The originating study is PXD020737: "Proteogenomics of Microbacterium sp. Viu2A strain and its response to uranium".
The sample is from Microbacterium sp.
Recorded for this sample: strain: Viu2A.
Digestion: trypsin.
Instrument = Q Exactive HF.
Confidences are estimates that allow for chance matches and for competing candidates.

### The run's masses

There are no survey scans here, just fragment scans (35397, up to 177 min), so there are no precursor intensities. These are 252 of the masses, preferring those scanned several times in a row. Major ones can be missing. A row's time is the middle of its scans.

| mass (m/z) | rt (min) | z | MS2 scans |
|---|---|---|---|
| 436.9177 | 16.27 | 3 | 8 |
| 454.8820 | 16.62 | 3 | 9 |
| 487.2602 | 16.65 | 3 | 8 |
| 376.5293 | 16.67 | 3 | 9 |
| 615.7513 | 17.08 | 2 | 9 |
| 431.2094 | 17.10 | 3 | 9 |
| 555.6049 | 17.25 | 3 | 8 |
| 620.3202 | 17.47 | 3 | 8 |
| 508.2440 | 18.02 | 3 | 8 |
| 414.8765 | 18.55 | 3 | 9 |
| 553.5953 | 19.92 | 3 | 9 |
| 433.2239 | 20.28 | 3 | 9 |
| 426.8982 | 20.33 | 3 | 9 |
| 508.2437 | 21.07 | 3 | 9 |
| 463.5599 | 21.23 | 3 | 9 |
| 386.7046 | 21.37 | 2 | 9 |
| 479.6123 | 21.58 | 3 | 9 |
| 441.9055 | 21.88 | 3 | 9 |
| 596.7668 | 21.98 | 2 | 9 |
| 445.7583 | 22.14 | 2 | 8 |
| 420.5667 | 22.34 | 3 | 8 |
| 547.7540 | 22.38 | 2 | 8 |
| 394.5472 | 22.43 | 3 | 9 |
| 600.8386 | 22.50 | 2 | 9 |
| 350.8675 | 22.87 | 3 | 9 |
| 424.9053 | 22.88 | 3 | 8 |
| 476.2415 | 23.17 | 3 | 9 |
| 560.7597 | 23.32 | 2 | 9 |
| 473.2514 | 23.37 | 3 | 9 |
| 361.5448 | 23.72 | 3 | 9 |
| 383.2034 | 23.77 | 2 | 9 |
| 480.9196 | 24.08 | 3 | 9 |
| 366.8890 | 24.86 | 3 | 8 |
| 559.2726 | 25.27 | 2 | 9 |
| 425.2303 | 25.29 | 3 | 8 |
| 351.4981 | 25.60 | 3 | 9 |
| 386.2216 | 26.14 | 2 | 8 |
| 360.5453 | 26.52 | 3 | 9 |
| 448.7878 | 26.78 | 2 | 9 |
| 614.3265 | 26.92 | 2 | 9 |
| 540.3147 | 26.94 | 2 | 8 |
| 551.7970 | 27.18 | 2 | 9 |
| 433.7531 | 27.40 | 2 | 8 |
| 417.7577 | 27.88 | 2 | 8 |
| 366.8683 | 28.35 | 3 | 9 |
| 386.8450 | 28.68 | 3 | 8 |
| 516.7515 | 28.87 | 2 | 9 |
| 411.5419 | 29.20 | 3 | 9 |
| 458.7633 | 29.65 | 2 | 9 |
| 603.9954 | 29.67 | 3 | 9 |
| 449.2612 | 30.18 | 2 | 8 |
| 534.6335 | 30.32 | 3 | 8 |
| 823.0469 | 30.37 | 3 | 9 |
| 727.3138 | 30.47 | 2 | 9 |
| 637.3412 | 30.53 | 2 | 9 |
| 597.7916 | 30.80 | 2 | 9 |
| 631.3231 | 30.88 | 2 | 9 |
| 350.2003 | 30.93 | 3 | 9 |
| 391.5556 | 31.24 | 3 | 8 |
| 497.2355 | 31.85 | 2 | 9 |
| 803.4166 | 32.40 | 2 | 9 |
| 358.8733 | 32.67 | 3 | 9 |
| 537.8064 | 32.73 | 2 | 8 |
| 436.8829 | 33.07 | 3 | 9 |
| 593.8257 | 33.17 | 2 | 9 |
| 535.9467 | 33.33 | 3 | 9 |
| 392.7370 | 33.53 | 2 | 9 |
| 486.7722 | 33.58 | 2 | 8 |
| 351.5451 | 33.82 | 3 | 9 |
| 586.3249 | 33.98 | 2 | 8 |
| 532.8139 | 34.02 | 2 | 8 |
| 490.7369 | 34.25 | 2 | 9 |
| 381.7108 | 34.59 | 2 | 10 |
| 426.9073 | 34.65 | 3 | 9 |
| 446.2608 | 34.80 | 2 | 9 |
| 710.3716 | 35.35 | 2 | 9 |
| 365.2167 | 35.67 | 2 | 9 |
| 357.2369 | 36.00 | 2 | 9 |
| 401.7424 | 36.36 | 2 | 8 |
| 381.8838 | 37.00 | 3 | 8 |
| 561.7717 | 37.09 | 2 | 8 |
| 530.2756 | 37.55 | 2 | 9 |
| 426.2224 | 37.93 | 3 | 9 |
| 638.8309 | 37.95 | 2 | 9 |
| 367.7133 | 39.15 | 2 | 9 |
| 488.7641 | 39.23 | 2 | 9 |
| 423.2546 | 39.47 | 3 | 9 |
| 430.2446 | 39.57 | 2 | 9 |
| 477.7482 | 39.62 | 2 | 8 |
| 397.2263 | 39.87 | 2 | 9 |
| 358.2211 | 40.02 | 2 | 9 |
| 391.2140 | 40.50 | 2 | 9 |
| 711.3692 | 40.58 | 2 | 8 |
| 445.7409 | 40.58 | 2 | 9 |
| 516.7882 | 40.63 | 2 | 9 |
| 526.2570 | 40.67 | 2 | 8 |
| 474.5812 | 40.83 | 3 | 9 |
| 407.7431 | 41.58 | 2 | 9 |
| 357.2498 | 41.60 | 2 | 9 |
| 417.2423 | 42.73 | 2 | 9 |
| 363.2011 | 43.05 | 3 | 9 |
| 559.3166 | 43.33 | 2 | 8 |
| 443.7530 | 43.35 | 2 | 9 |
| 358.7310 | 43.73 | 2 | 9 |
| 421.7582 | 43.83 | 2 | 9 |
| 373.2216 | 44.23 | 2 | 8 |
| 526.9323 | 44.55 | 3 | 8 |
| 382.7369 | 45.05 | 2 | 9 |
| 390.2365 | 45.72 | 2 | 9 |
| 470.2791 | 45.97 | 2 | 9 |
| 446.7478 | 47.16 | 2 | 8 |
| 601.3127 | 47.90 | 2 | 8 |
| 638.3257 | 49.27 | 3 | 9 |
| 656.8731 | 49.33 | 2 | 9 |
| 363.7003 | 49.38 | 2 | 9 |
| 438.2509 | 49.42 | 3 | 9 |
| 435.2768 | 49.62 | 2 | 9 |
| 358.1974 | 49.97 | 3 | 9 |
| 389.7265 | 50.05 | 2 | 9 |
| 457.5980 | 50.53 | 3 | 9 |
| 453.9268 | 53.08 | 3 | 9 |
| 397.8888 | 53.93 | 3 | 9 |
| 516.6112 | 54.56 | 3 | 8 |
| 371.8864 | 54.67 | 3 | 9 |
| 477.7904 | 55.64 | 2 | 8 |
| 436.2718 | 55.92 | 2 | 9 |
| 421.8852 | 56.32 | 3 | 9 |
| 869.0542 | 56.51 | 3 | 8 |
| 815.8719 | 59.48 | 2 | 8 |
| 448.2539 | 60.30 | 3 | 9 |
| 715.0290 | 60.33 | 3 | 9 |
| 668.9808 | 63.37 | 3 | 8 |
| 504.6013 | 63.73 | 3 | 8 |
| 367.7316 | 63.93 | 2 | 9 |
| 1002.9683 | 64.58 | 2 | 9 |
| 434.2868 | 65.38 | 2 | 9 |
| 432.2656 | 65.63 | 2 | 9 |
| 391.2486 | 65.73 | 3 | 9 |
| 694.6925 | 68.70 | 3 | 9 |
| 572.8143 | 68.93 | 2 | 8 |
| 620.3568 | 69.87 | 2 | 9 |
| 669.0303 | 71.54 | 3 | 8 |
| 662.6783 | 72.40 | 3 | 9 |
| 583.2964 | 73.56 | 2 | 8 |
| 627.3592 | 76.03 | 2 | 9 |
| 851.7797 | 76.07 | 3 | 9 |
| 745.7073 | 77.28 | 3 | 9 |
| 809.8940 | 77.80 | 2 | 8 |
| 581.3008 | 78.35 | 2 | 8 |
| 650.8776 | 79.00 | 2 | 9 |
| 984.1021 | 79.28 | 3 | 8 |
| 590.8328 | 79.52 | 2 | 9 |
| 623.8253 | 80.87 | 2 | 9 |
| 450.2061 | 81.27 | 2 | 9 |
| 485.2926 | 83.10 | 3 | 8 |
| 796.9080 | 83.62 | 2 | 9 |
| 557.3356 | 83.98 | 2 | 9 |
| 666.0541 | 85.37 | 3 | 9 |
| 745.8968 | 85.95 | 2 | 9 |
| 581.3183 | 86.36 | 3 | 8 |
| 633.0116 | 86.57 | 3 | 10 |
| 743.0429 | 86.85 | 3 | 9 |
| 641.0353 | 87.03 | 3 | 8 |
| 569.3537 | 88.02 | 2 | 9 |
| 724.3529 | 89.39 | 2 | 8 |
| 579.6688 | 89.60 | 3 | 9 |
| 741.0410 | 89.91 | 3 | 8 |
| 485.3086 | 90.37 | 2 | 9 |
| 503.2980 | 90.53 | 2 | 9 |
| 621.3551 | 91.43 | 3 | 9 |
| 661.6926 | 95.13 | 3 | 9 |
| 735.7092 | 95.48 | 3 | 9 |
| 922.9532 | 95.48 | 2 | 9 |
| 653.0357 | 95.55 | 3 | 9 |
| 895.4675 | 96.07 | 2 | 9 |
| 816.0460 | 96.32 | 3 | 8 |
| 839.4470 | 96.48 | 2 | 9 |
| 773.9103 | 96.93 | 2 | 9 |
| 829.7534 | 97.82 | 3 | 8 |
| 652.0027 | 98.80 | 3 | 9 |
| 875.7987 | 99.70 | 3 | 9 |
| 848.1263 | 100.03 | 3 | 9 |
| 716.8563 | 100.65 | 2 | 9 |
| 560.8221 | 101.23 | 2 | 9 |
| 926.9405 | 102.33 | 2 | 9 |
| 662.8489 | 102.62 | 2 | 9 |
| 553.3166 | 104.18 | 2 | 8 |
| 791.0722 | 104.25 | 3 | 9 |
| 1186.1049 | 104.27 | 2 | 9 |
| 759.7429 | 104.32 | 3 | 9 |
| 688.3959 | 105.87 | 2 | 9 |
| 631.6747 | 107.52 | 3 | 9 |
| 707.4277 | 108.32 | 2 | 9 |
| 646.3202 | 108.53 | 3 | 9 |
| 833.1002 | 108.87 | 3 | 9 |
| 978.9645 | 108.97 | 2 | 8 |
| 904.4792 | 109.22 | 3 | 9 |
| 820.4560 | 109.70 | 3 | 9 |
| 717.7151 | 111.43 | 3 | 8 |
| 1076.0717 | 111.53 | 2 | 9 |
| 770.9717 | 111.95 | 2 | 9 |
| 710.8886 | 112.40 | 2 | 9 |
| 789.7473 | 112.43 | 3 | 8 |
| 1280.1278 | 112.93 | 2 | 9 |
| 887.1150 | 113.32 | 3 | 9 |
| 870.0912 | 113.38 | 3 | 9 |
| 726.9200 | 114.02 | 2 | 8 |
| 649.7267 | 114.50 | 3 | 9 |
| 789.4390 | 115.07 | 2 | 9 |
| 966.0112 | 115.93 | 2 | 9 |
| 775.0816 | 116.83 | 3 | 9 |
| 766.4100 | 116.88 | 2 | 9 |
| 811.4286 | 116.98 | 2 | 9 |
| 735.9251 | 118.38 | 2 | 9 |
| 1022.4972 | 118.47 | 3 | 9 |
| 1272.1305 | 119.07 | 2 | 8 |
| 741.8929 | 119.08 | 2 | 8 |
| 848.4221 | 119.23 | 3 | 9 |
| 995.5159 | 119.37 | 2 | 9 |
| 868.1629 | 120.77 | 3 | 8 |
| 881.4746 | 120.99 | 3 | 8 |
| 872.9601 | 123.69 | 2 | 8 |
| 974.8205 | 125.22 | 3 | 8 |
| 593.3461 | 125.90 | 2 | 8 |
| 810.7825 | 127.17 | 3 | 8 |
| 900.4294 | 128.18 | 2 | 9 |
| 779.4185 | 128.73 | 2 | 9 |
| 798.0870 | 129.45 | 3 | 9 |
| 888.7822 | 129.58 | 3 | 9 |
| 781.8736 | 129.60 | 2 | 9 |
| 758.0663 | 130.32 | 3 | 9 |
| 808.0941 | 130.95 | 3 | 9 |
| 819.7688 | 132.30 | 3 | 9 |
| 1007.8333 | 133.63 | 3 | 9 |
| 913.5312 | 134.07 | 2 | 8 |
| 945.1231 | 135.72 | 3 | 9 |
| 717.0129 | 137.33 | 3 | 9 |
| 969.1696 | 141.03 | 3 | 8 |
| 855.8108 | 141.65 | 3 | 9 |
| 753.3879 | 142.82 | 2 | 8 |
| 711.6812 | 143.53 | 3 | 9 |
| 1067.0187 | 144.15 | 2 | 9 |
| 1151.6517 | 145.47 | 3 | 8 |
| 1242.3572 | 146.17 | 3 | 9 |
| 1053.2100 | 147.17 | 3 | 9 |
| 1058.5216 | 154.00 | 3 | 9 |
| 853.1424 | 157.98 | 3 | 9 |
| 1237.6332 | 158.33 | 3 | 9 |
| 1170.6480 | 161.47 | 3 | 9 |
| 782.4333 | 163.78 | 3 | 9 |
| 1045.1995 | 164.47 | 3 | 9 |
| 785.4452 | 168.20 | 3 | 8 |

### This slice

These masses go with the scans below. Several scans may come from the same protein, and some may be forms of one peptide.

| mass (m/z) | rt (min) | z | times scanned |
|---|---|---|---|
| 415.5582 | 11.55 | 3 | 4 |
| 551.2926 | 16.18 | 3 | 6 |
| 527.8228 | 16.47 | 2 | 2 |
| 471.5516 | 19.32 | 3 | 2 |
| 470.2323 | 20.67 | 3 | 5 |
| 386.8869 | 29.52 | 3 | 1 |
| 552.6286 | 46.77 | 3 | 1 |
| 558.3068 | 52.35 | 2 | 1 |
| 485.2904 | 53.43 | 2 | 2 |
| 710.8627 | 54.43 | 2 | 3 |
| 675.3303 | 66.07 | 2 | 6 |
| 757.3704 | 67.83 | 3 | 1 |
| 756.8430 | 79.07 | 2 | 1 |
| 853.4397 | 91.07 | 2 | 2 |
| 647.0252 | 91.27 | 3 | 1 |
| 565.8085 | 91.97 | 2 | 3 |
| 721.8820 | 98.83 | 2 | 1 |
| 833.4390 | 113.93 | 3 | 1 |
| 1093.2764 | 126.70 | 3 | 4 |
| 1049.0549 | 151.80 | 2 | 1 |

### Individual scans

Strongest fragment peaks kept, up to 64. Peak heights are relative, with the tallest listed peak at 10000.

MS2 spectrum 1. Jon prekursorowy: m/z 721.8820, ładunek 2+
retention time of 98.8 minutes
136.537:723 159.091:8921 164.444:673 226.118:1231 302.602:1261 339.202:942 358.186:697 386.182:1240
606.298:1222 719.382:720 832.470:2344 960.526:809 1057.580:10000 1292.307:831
Proposed peptide: AGAWPQLLATMQR (0.90)
Labelled peaks:
159.091  immonium W
226.118  internal PQ
339.202  internal PQL
358.186  a4+
386.182  b4+
606.298  y5+
719.382  y6+
832.470  y7+
960.526  y8+
1057.580  y9+

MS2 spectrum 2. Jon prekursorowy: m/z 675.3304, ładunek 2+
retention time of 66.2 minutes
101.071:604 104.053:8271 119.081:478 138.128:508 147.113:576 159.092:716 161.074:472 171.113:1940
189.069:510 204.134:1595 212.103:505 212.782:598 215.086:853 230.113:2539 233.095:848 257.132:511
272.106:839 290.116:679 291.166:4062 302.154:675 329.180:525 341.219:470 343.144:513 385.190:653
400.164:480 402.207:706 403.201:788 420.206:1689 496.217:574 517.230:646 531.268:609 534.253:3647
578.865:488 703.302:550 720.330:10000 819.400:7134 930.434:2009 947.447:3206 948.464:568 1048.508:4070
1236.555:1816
Proposed peptide: LGMTQVWNESGK (0.99)
Labelled peaks:
101.071  immonium Q
104.053  immonium M
147.113  y1+
159.092  immonium W
161.074  internal GM-CO
171.113  b2+
189.069  internal GM
204.134  y2+
212.103  internal TQ-H2O
215.086  internal MT-H2O
230.113  internal TQ
233.095  internal MT
272.106  internal GMT-H2O
290.116  internal GMT
291.166  y3+
302.154  b3+
329.180  internal TQV
385.190  b4-H2O+
403.201  b4+
420.206  y4+
517.230  y5-NH3+
531.268  b5+
534.253  y5+
703.302  y6-NH3+
720.330  y6+
819.400  y7+
947.447  y8+
1048.508  y9+
1236.555  y11+

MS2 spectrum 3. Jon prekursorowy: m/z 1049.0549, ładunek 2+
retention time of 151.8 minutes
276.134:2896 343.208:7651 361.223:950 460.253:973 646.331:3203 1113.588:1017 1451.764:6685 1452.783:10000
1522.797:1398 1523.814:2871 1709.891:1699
Proposed peptide: AGFIWAPEILDIIEADPAR (0.60)
Labelled peaks:
276.134  b3+
343.208  y3+
646.331  b6+
1451.764  y13+
1522.797  y14+

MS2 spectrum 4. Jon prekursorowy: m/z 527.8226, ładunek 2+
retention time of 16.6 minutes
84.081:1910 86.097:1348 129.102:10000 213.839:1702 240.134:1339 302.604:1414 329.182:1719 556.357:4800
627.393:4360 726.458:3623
Proposed peptide: VSAAVAPGVRK (0.90)
Labelled peaks:
84.081  immonium K-NH3
129.102  y1-H2O+
240.134  b3-H2O+
329.182  b4+
556.357  y5+
627.393  y6+
726.458  y7+

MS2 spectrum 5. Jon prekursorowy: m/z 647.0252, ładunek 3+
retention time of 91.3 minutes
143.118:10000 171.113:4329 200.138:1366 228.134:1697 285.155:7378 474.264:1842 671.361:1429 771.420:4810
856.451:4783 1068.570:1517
Proposed peptide: GINLSLIESRPIGDELGR (0.90)
Labelled peaks:
143.118  a2+
171.113  b2+
200.138  internal IN-CO
228.134  internal IN
285.155  b3+
474.264  y4+
671.361  y12++
771.420  y14++
856.451  y8+

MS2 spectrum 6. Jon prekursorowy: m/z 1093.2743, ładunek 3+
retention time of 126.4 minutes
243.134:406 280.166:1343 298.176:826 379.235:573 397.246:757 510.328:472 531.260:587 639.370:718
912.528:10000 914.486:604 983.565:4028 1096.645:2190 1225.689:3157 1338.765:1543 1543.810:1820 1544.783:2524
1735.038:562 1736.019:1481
Proposed peptide: LGMTQVWNESGKLVPVTVIELAPNVVTQVR (0.60)
Labelled peaks:
243.134  internal IE
280.166  internal PVT-H2O
298.176  internal PVT
397.246  internal VPVT
510.328  internal PVTVI
531.260  b5+
639.370  internal PVTVIE
912.528  y8+
983.565  y9+
1096.645  y10+
1225.689  y11+
1338.765  y12+
1543.810  b14+
1735.038  y16+

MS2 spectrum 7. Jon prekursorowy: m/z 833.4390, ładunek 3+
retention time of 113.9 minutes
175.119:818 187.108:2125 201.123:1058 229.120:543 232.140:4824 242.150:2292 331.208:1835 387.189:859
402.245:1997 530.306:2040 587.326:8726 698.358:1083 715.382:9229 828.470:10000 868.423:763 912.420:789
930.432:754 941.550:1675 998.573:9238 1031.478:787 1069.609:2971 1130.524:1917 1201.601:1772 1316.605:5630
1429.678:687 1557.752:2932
Proposed peptide: SVFDSVHSATGLDLAGIIQGQAVGR (0.99)
Labelled peaks:
175.119  y1+
187.108  b2+
201.123  internal LD-CO
229.120  internal LD
232.140  y2+
242.150  internal IQ
331.208  y3+
387.189  internal TGLD
402.245  y4+
530.306  y5+
587.326  y6+
698.358  y7-NH3+
715.382  y7+
828.470  y8+
912.420  b9-H2O+
930.432  b9+
941.550  y9+
998.573  y10+
1031.478  b10+
1069.609  y11+
1316.605  b13+
1429.678  b14+
1557.752  b16+

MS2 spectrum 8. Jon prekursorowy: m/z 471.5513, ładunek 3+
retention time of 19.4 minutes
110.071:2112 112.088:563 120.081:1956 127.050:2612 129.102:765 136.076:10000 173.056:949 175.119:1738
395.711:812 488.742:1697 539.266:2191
Proposed peptide: GDYTADEASATRR (0.90)
Labelled peaks:
112.088  immonium R-NH3
136.076  immonium Y
173.056  b2+
175.119  y1+
395.711  y7++
488.742  y9++
539.266  y10++

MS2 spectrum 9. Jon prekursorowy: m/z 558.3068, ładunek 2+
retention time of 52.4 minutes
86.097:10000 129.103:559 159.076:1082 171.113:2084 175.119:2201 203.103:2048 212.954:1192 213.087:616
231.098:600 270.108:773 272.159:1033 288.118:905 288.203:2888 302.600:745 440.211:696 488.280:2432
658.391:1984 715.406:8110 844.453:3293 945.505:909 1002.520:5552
Proposed peptide: [+42.0106]-KTAALEGDIR (0.75)
Labelled peaks:
86.097  immonium L/I
171.113  b1+
175.119  y1+
272.159  b2+
288.203  y2+
844.453  y8+
945.505  y9+

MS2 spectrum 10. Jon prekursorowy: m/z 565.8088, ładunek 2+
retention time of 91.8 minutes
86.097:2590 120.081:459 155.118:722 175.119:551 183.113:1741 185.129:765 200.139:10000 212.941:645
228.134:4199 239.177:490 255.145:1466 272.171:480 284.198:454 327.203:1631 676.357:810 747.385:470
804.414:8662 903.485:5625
Proposed peptide: NLVGAFWAPR (0.99)
Labelled peaks:
86.097  immonium L/I
120.081  immonium F
175.119  y1+
200.139  a2+
228.134  b2+
255.145  y2-NH3+
272.171  y2+
327.203  b3+
676.357  y5+
747.385  y6+
804.414  y7+
903.485  y8+

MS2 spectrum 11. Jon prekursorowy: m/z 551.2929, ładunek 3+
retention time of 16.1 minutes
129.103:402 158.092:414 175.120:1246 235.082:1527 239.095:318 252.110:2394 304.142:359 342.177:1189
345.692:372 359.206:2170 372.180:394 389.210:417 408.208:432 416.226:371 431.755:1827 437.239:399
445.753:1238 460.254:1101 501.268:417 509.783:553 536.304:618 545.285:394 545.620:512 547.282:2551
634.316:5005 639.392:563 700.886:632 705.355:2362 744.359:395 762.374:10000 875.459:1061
Proposed peptide: NHRKPGSIGASSTPSR (0.99)
Labelled peaks:
158.092  y1-NH3+
175.120  y1+
235.082  b2-NH3+
252.110  b2+
342.177  y3-NH3+
345.692  b6++
359.206  y3+
389.210  b7++
408.208  b3+
437.239  b8-NH3++
445.753  b8++
460.254  y4+
501.268  b10-NH3++
509.783  b10++
536.304  b4+
545.285  p-H2O+++
545.620  p-NH3+++
547.282  y5+
634.316  y6+
700.886  y14++
705.355  y7+
744.359  y8-H2O+
762.374  y8+
875.459  y9+

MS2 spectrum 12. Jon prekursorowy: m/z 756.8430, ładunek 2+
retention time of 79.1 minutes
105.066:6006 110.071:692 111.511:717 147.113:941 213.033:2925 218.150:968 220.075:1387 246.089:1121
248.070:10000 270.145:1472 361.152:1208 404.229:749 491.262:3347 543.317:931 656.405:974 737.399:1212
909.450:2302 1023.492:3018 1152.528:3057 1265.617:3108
Proposed peptide: SC[+57.0215]IENGDFVSWAK (0.99)
Labelled peaks:
147.113  y1+
218.150  y2+
220.075  a2+
248.070  b2+
361.152  b3+
404.229  y3+
491.262  y4+
737.399  y6+
909.450  y8+
1023.492  y9+
1152.528  y10+
1265.617  y11+

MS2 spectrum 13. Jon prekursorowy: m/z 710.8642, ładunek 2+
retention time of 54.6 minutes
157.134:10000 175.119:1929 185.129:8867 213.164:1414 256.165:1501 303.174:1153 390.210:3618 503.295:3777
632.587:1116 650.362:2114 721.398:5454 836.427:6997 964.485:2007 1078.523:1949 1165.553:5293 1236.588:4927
Proposed peptide: AIASNQDAFLSQR (0.99)
Labelled peaks:
157.134  a2+
175.119  y1+
185.129  b2+
256.165  b3+
303.174  y2+
390.210  y3+
503.295  y4+
650.362  y5+
721.398  y6+
836.427  y7+
964.485  y8+
1078.523  y9+
1165.553  y10+
1236.588  y11+

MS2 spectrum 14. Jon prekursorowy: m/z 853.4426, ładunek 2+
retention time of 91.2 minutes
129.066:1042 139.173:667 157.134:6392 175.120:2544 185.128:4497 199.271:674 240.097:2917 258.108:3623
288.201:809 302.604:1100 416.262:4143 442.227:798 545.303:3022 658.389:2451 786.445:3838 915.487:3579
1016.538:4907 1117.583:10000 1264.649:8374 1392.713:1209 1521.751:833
Proposed peptide: AIEQFTTEQLEGALR (0.99)
Labelled peaks:
129.066  internal GA
157.134  a2+
175.120  y1+
185.128  b2+
240.097  internal EQ-H2O
258.108  internal EQ
288.201  y2+
416.262  y4+
442.227  b4+
545.303  y5+
658.389  y6+
786.445  y7+
915.487  y8+
1016.538  y9+
1117.583  y10+
1264.649  y11+
1392.713  y12+
1521.751  y13+

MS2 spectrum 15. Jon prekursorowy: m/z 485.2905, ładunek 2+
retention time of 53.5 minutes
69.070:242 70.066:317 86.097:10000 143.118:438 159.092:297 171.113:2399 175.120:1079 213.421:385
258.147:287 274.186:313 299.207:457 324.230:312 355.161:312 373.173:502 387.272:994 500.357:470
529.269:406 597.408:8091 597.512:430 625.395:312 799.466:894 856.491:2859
Proposed peptide: IGSDPILVR (0.99)
Labelled peaks:
70.066  immonium P
86.097  immonium L/I
143.118  a2+
171.113  b2+
175.120  y1+
258.147  b3+
274.186  y2+
299.207  y5++
324.230  internal PIL
355.161  b4-H2O+
373.173  b4+
387.272  y3+
500.357  y4+
597.408  y5+
799.466  y7+
856.491  y8+

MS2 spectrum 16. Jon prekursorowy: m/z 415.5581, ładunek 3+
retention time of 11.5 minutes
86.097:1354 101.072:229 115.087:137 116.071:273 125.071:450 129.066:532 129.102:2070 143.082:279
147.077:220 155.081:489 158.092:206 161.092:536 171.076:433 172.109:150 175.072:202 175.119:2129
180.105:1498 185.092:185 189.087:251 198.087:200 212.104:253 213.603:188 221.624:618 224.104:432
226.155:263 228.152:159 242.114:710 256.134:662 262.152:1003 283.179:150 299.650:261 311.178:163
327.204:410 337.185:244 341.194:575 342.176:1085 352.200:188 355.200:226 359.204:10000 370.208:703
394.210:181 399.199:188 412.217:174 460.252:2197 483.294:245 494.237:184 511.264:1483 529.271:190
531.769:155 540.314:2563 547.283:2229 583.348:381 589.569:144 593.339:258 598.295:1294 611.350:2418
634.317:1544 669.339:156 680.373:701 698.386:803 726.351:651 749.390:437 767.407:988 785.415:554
Against scan 11, the neutral mass is about 407.20 Da lighter. Shared peaks include that scan's y1+, y3+, y4+, y5+ and y6+.
Proposed peptide: KPGSIGASSTPSR (0.99)
Labelled peaks:
86.097  immonium L/I
101.072  internal GA-CO
129.066  internal GA
147.077  internal SS-CO
155.081  internal PG
158.092  y1-NH3+
161.092  internal ST-CO
171.076  internal ST-H2O
175.072  internal SS
175.119  y1+
180.105  y3++
185.092  internal PS
189.087  internal ST
221.624  y4-H2O++
224.104  internal PGS-H2O
226.155  b2+
242.114  internal PGS
262.152  y2+
283.179  b3+
341.194  y3-H2O+
342.176  y3-NH3+
352.200  b4-H2O+
355.200  internal PGSI
359.204  y3+
370.208  b4+
412.217  internal PGSIG
460.252  y4+
483.294  b5+
529.271  y5-H2O+
540.314  b6+
547.283  y5+
593.339  b7-H2O+
611.350  b7+
634.317  y6+
680.373  b8-H2O+
698.386  b8+
767.407  b9-H2O+
785.415  b9+

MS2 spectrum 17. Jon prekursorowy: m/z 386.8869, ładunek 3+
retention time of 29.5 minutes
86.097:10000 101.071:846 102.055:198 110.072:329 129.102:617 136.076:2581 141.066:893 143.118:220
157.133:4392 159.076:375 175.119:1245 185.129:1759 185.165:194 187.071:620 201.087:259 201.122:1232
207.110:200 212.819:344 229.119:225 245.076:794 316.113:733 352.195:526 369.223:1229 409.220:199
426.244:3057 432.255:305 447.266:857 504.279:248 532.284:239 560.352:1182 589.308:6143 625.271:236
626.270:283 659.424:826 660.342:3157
Proposed peptide: ADEALVISGRK (0.98)
Labelled peaks:
86.097  immonium L/I
102.055  immonium E
129.102  y1-H2O+
159.076  a2+
187.071  b2+
316.113  b3+
447.266  y4+
560.352  y5+
659.424  y6+
Probably co-isolated: IAYGPPR [z=2] - y1+ 175.119, b2+ 185.129, y3+ 369.223, y4+ 426.244, y5+ 589.308, y6+ 660.342

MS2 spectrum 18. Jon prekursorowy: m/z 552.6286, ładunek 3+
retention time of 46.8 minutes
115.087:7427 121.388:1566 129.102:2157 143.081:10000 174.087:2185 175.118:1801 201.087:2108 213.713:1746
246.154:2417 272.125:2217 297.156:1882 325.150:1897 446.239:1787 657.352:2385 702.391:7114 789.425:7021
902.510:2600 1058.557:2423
Proposed peptide: AAEAAAIEQVKQAEAR (0.99)
Labelled peaks:
115.087  a2+
143.081  b2+
175.118  y1+
201.087  internal AE
246.154  y2+
272.125  b3+
325.150  b4-H2O+
446.239  y4+
657.352  y12++
702.391  y6+
1058.557  y9+

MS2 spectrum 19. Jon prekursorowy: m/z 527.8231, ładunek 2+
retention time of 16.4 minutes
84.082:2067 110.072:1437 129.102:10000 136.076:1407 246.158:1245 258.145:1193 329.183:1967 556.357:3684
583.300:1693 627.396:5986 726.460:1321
The same precursor as scan 4 and at about the same time. Shared peaks include that scan's b4+, y5+, y6+ and y7+.
Proposed peptide: VSAAVAPGVRK (0.90)
Labelled peaks:
84.082  immonium K-NH3
129.102  y1-H2O+
258.145  b3+
329.183  b4+
556.357  y5+
627.396  y6+
726.460  y7+

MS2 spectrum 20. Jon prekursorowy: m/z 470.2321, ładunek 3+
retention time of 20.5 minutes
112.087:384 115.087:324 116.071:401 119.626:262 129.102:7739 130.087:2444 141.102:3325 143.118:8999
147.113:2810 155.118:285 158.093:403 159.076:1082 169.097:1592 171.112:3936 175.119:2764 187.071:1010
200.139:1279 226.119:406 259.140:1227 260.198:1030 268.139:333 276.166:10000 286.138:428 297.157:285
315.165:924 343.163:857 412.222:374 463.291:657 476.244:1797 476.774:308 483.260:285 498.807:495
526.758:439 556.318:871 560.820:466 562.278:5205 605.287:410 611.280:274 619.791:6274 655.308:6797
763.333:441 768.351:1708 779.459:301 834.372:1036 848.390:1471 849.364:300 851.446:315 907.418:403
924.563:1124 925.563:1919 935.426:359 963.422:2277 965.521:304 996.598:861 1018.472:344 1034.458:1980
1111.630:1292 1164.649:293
Proposed peptide: VADAQRYEAETR (0.99)
Labelled peaks:
112.087  immonium R-NH3
143.118  a2+
158.093  y1-NH3+
159.076  internal AD-CO
171.112  b2+
175.119  y1+
187.071  internal AD
259.140  y2-NH3+
276.166  y2+
286.138  b3+
476.244  y4+
526.758  y8++
562.278  y9++
605.287  y5+
611.280  y10-NH3++
619.791  y10++
655.308  y11++
768.351  y6+
907.418  y7-NH3+

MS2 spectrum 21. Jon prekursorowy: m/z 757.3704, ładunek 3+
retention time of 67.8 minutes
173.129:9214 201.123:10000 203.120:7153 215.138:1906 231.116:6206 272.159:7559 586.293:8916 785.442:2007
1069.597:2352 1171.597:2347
Proposed peptide: SLAAQVDADLDPEQTAEANRR (0.60)
Labelled peaks:
173.129  a2+
201.123  b2+
272.159  b3+
586.293  y10++
1171.597  y10+

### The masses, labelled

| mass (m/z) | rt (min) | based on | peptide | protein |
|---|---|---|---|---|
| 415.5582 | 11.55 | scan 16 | KPGSIGASSTPSR | rplC |
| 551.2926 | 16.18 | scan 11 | NHRKPGSIGASSTPSR | rplC |
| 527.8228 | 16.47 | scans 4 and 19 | VSAAVAPGVRK | aroB |
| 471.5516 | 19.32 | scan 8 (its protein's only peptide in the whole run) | GDYTADEASATRR | Uncharacterized protein (A0AAD3ZY80) (rests on one peptide) |
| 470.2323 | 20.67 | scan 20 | VADAQRYEAETR | Flotillin (A0A4Y4BDU8) |
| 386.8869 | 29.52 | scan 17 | ADEALVISGRK | Flotillin (A0A4Y4BDU8) |
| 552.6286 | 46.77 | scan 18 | AAEAAAIEQVKQAEAR | Flotillin (A0A4Y4BDU8) |
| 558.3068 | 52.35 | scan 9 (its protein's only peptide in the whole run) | [+42.0106]-KTAALEGDIR (uncertain) | NAD/NADP transhydrogenase subunit alpha (A0A147EZ59), if the peptide is right (rests on one peptide) |
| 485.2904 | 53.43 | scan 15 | IGSDPILVR | Flotillin (A0A4Y4BDU8) |
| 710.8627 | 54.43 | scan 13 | AIASNQDAFLSQR | Flotillin (A0A4Y4BDU8) |
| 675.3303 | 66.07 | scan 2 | LGMTQVWNESGK | rplC |
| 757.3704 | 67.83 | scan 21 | SLAAQVDADLDPEQTAEANRR (uncertain) | L-serine dehydratase (A0AAJ5VCH3), if the peptide is right |
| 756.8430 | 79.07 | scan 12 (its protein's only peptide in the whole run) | SC[+57.0215]IENGDFVSWAK | Thioredoxin-like fold domain-containing protein (A0A4Y4B1L0) (rests on one peptide) |
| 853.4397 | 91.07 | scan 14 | AIEQFTTEQLEGALR | Flotillin (A0A4Y4BDU8) |
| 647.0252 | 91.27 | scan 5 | GINLSLIESRPIGDELGR | pheA |
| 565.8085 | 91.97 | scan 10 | NLVGAFWAPR | aroB |
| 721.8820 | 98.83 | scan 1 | AGAWPQLLATMQR | aroB |
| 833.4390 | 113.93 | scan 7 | SVFDSVHSATGLDLAGIIQGQAVGR | Flotillin (A0A4Y4BDU8) |
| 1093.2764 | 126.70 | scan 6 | LGMTQVWNESGKLVPVTVIELAPNVVTQVR (uncertain) | rplC, if the peptide is right |
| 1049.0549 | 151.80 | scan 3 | AGFIWAPEILDIIEADPAR (uncertain) | aroB, if the peptide is right |

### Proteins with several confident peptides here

- Scans 1, 4, 10 and 19: 3 peptides of 3-dehydroquinate synthase (aroB, A0AAD3ZZV6, Microbacterium maritypicum). These scans cover residues 26-36, 155-164 and 310-322 of its 362 residues. Scan 3 may belong here too.
- Scans 2, 11 and 16: 3 peptides of Large ribosomal subunit protein uL3 (rplC, A0AAJ5V914, Microbacterium maritypicum). These scans cover residues 17-28 and 148-163 of its 219 residues. Scan 6 may belong here too.
- Scans 7, 13, 14, 15, 17, 18 and 20: 7 peptides of Flotillin (MLI01_29580, A0A4Y4BDU8, Microbacterium maritypicum). These scans cover residues 40-50, 124-132, 144-158, 306-317, 328-343, 415-427 and 474-498 of its 534 residues.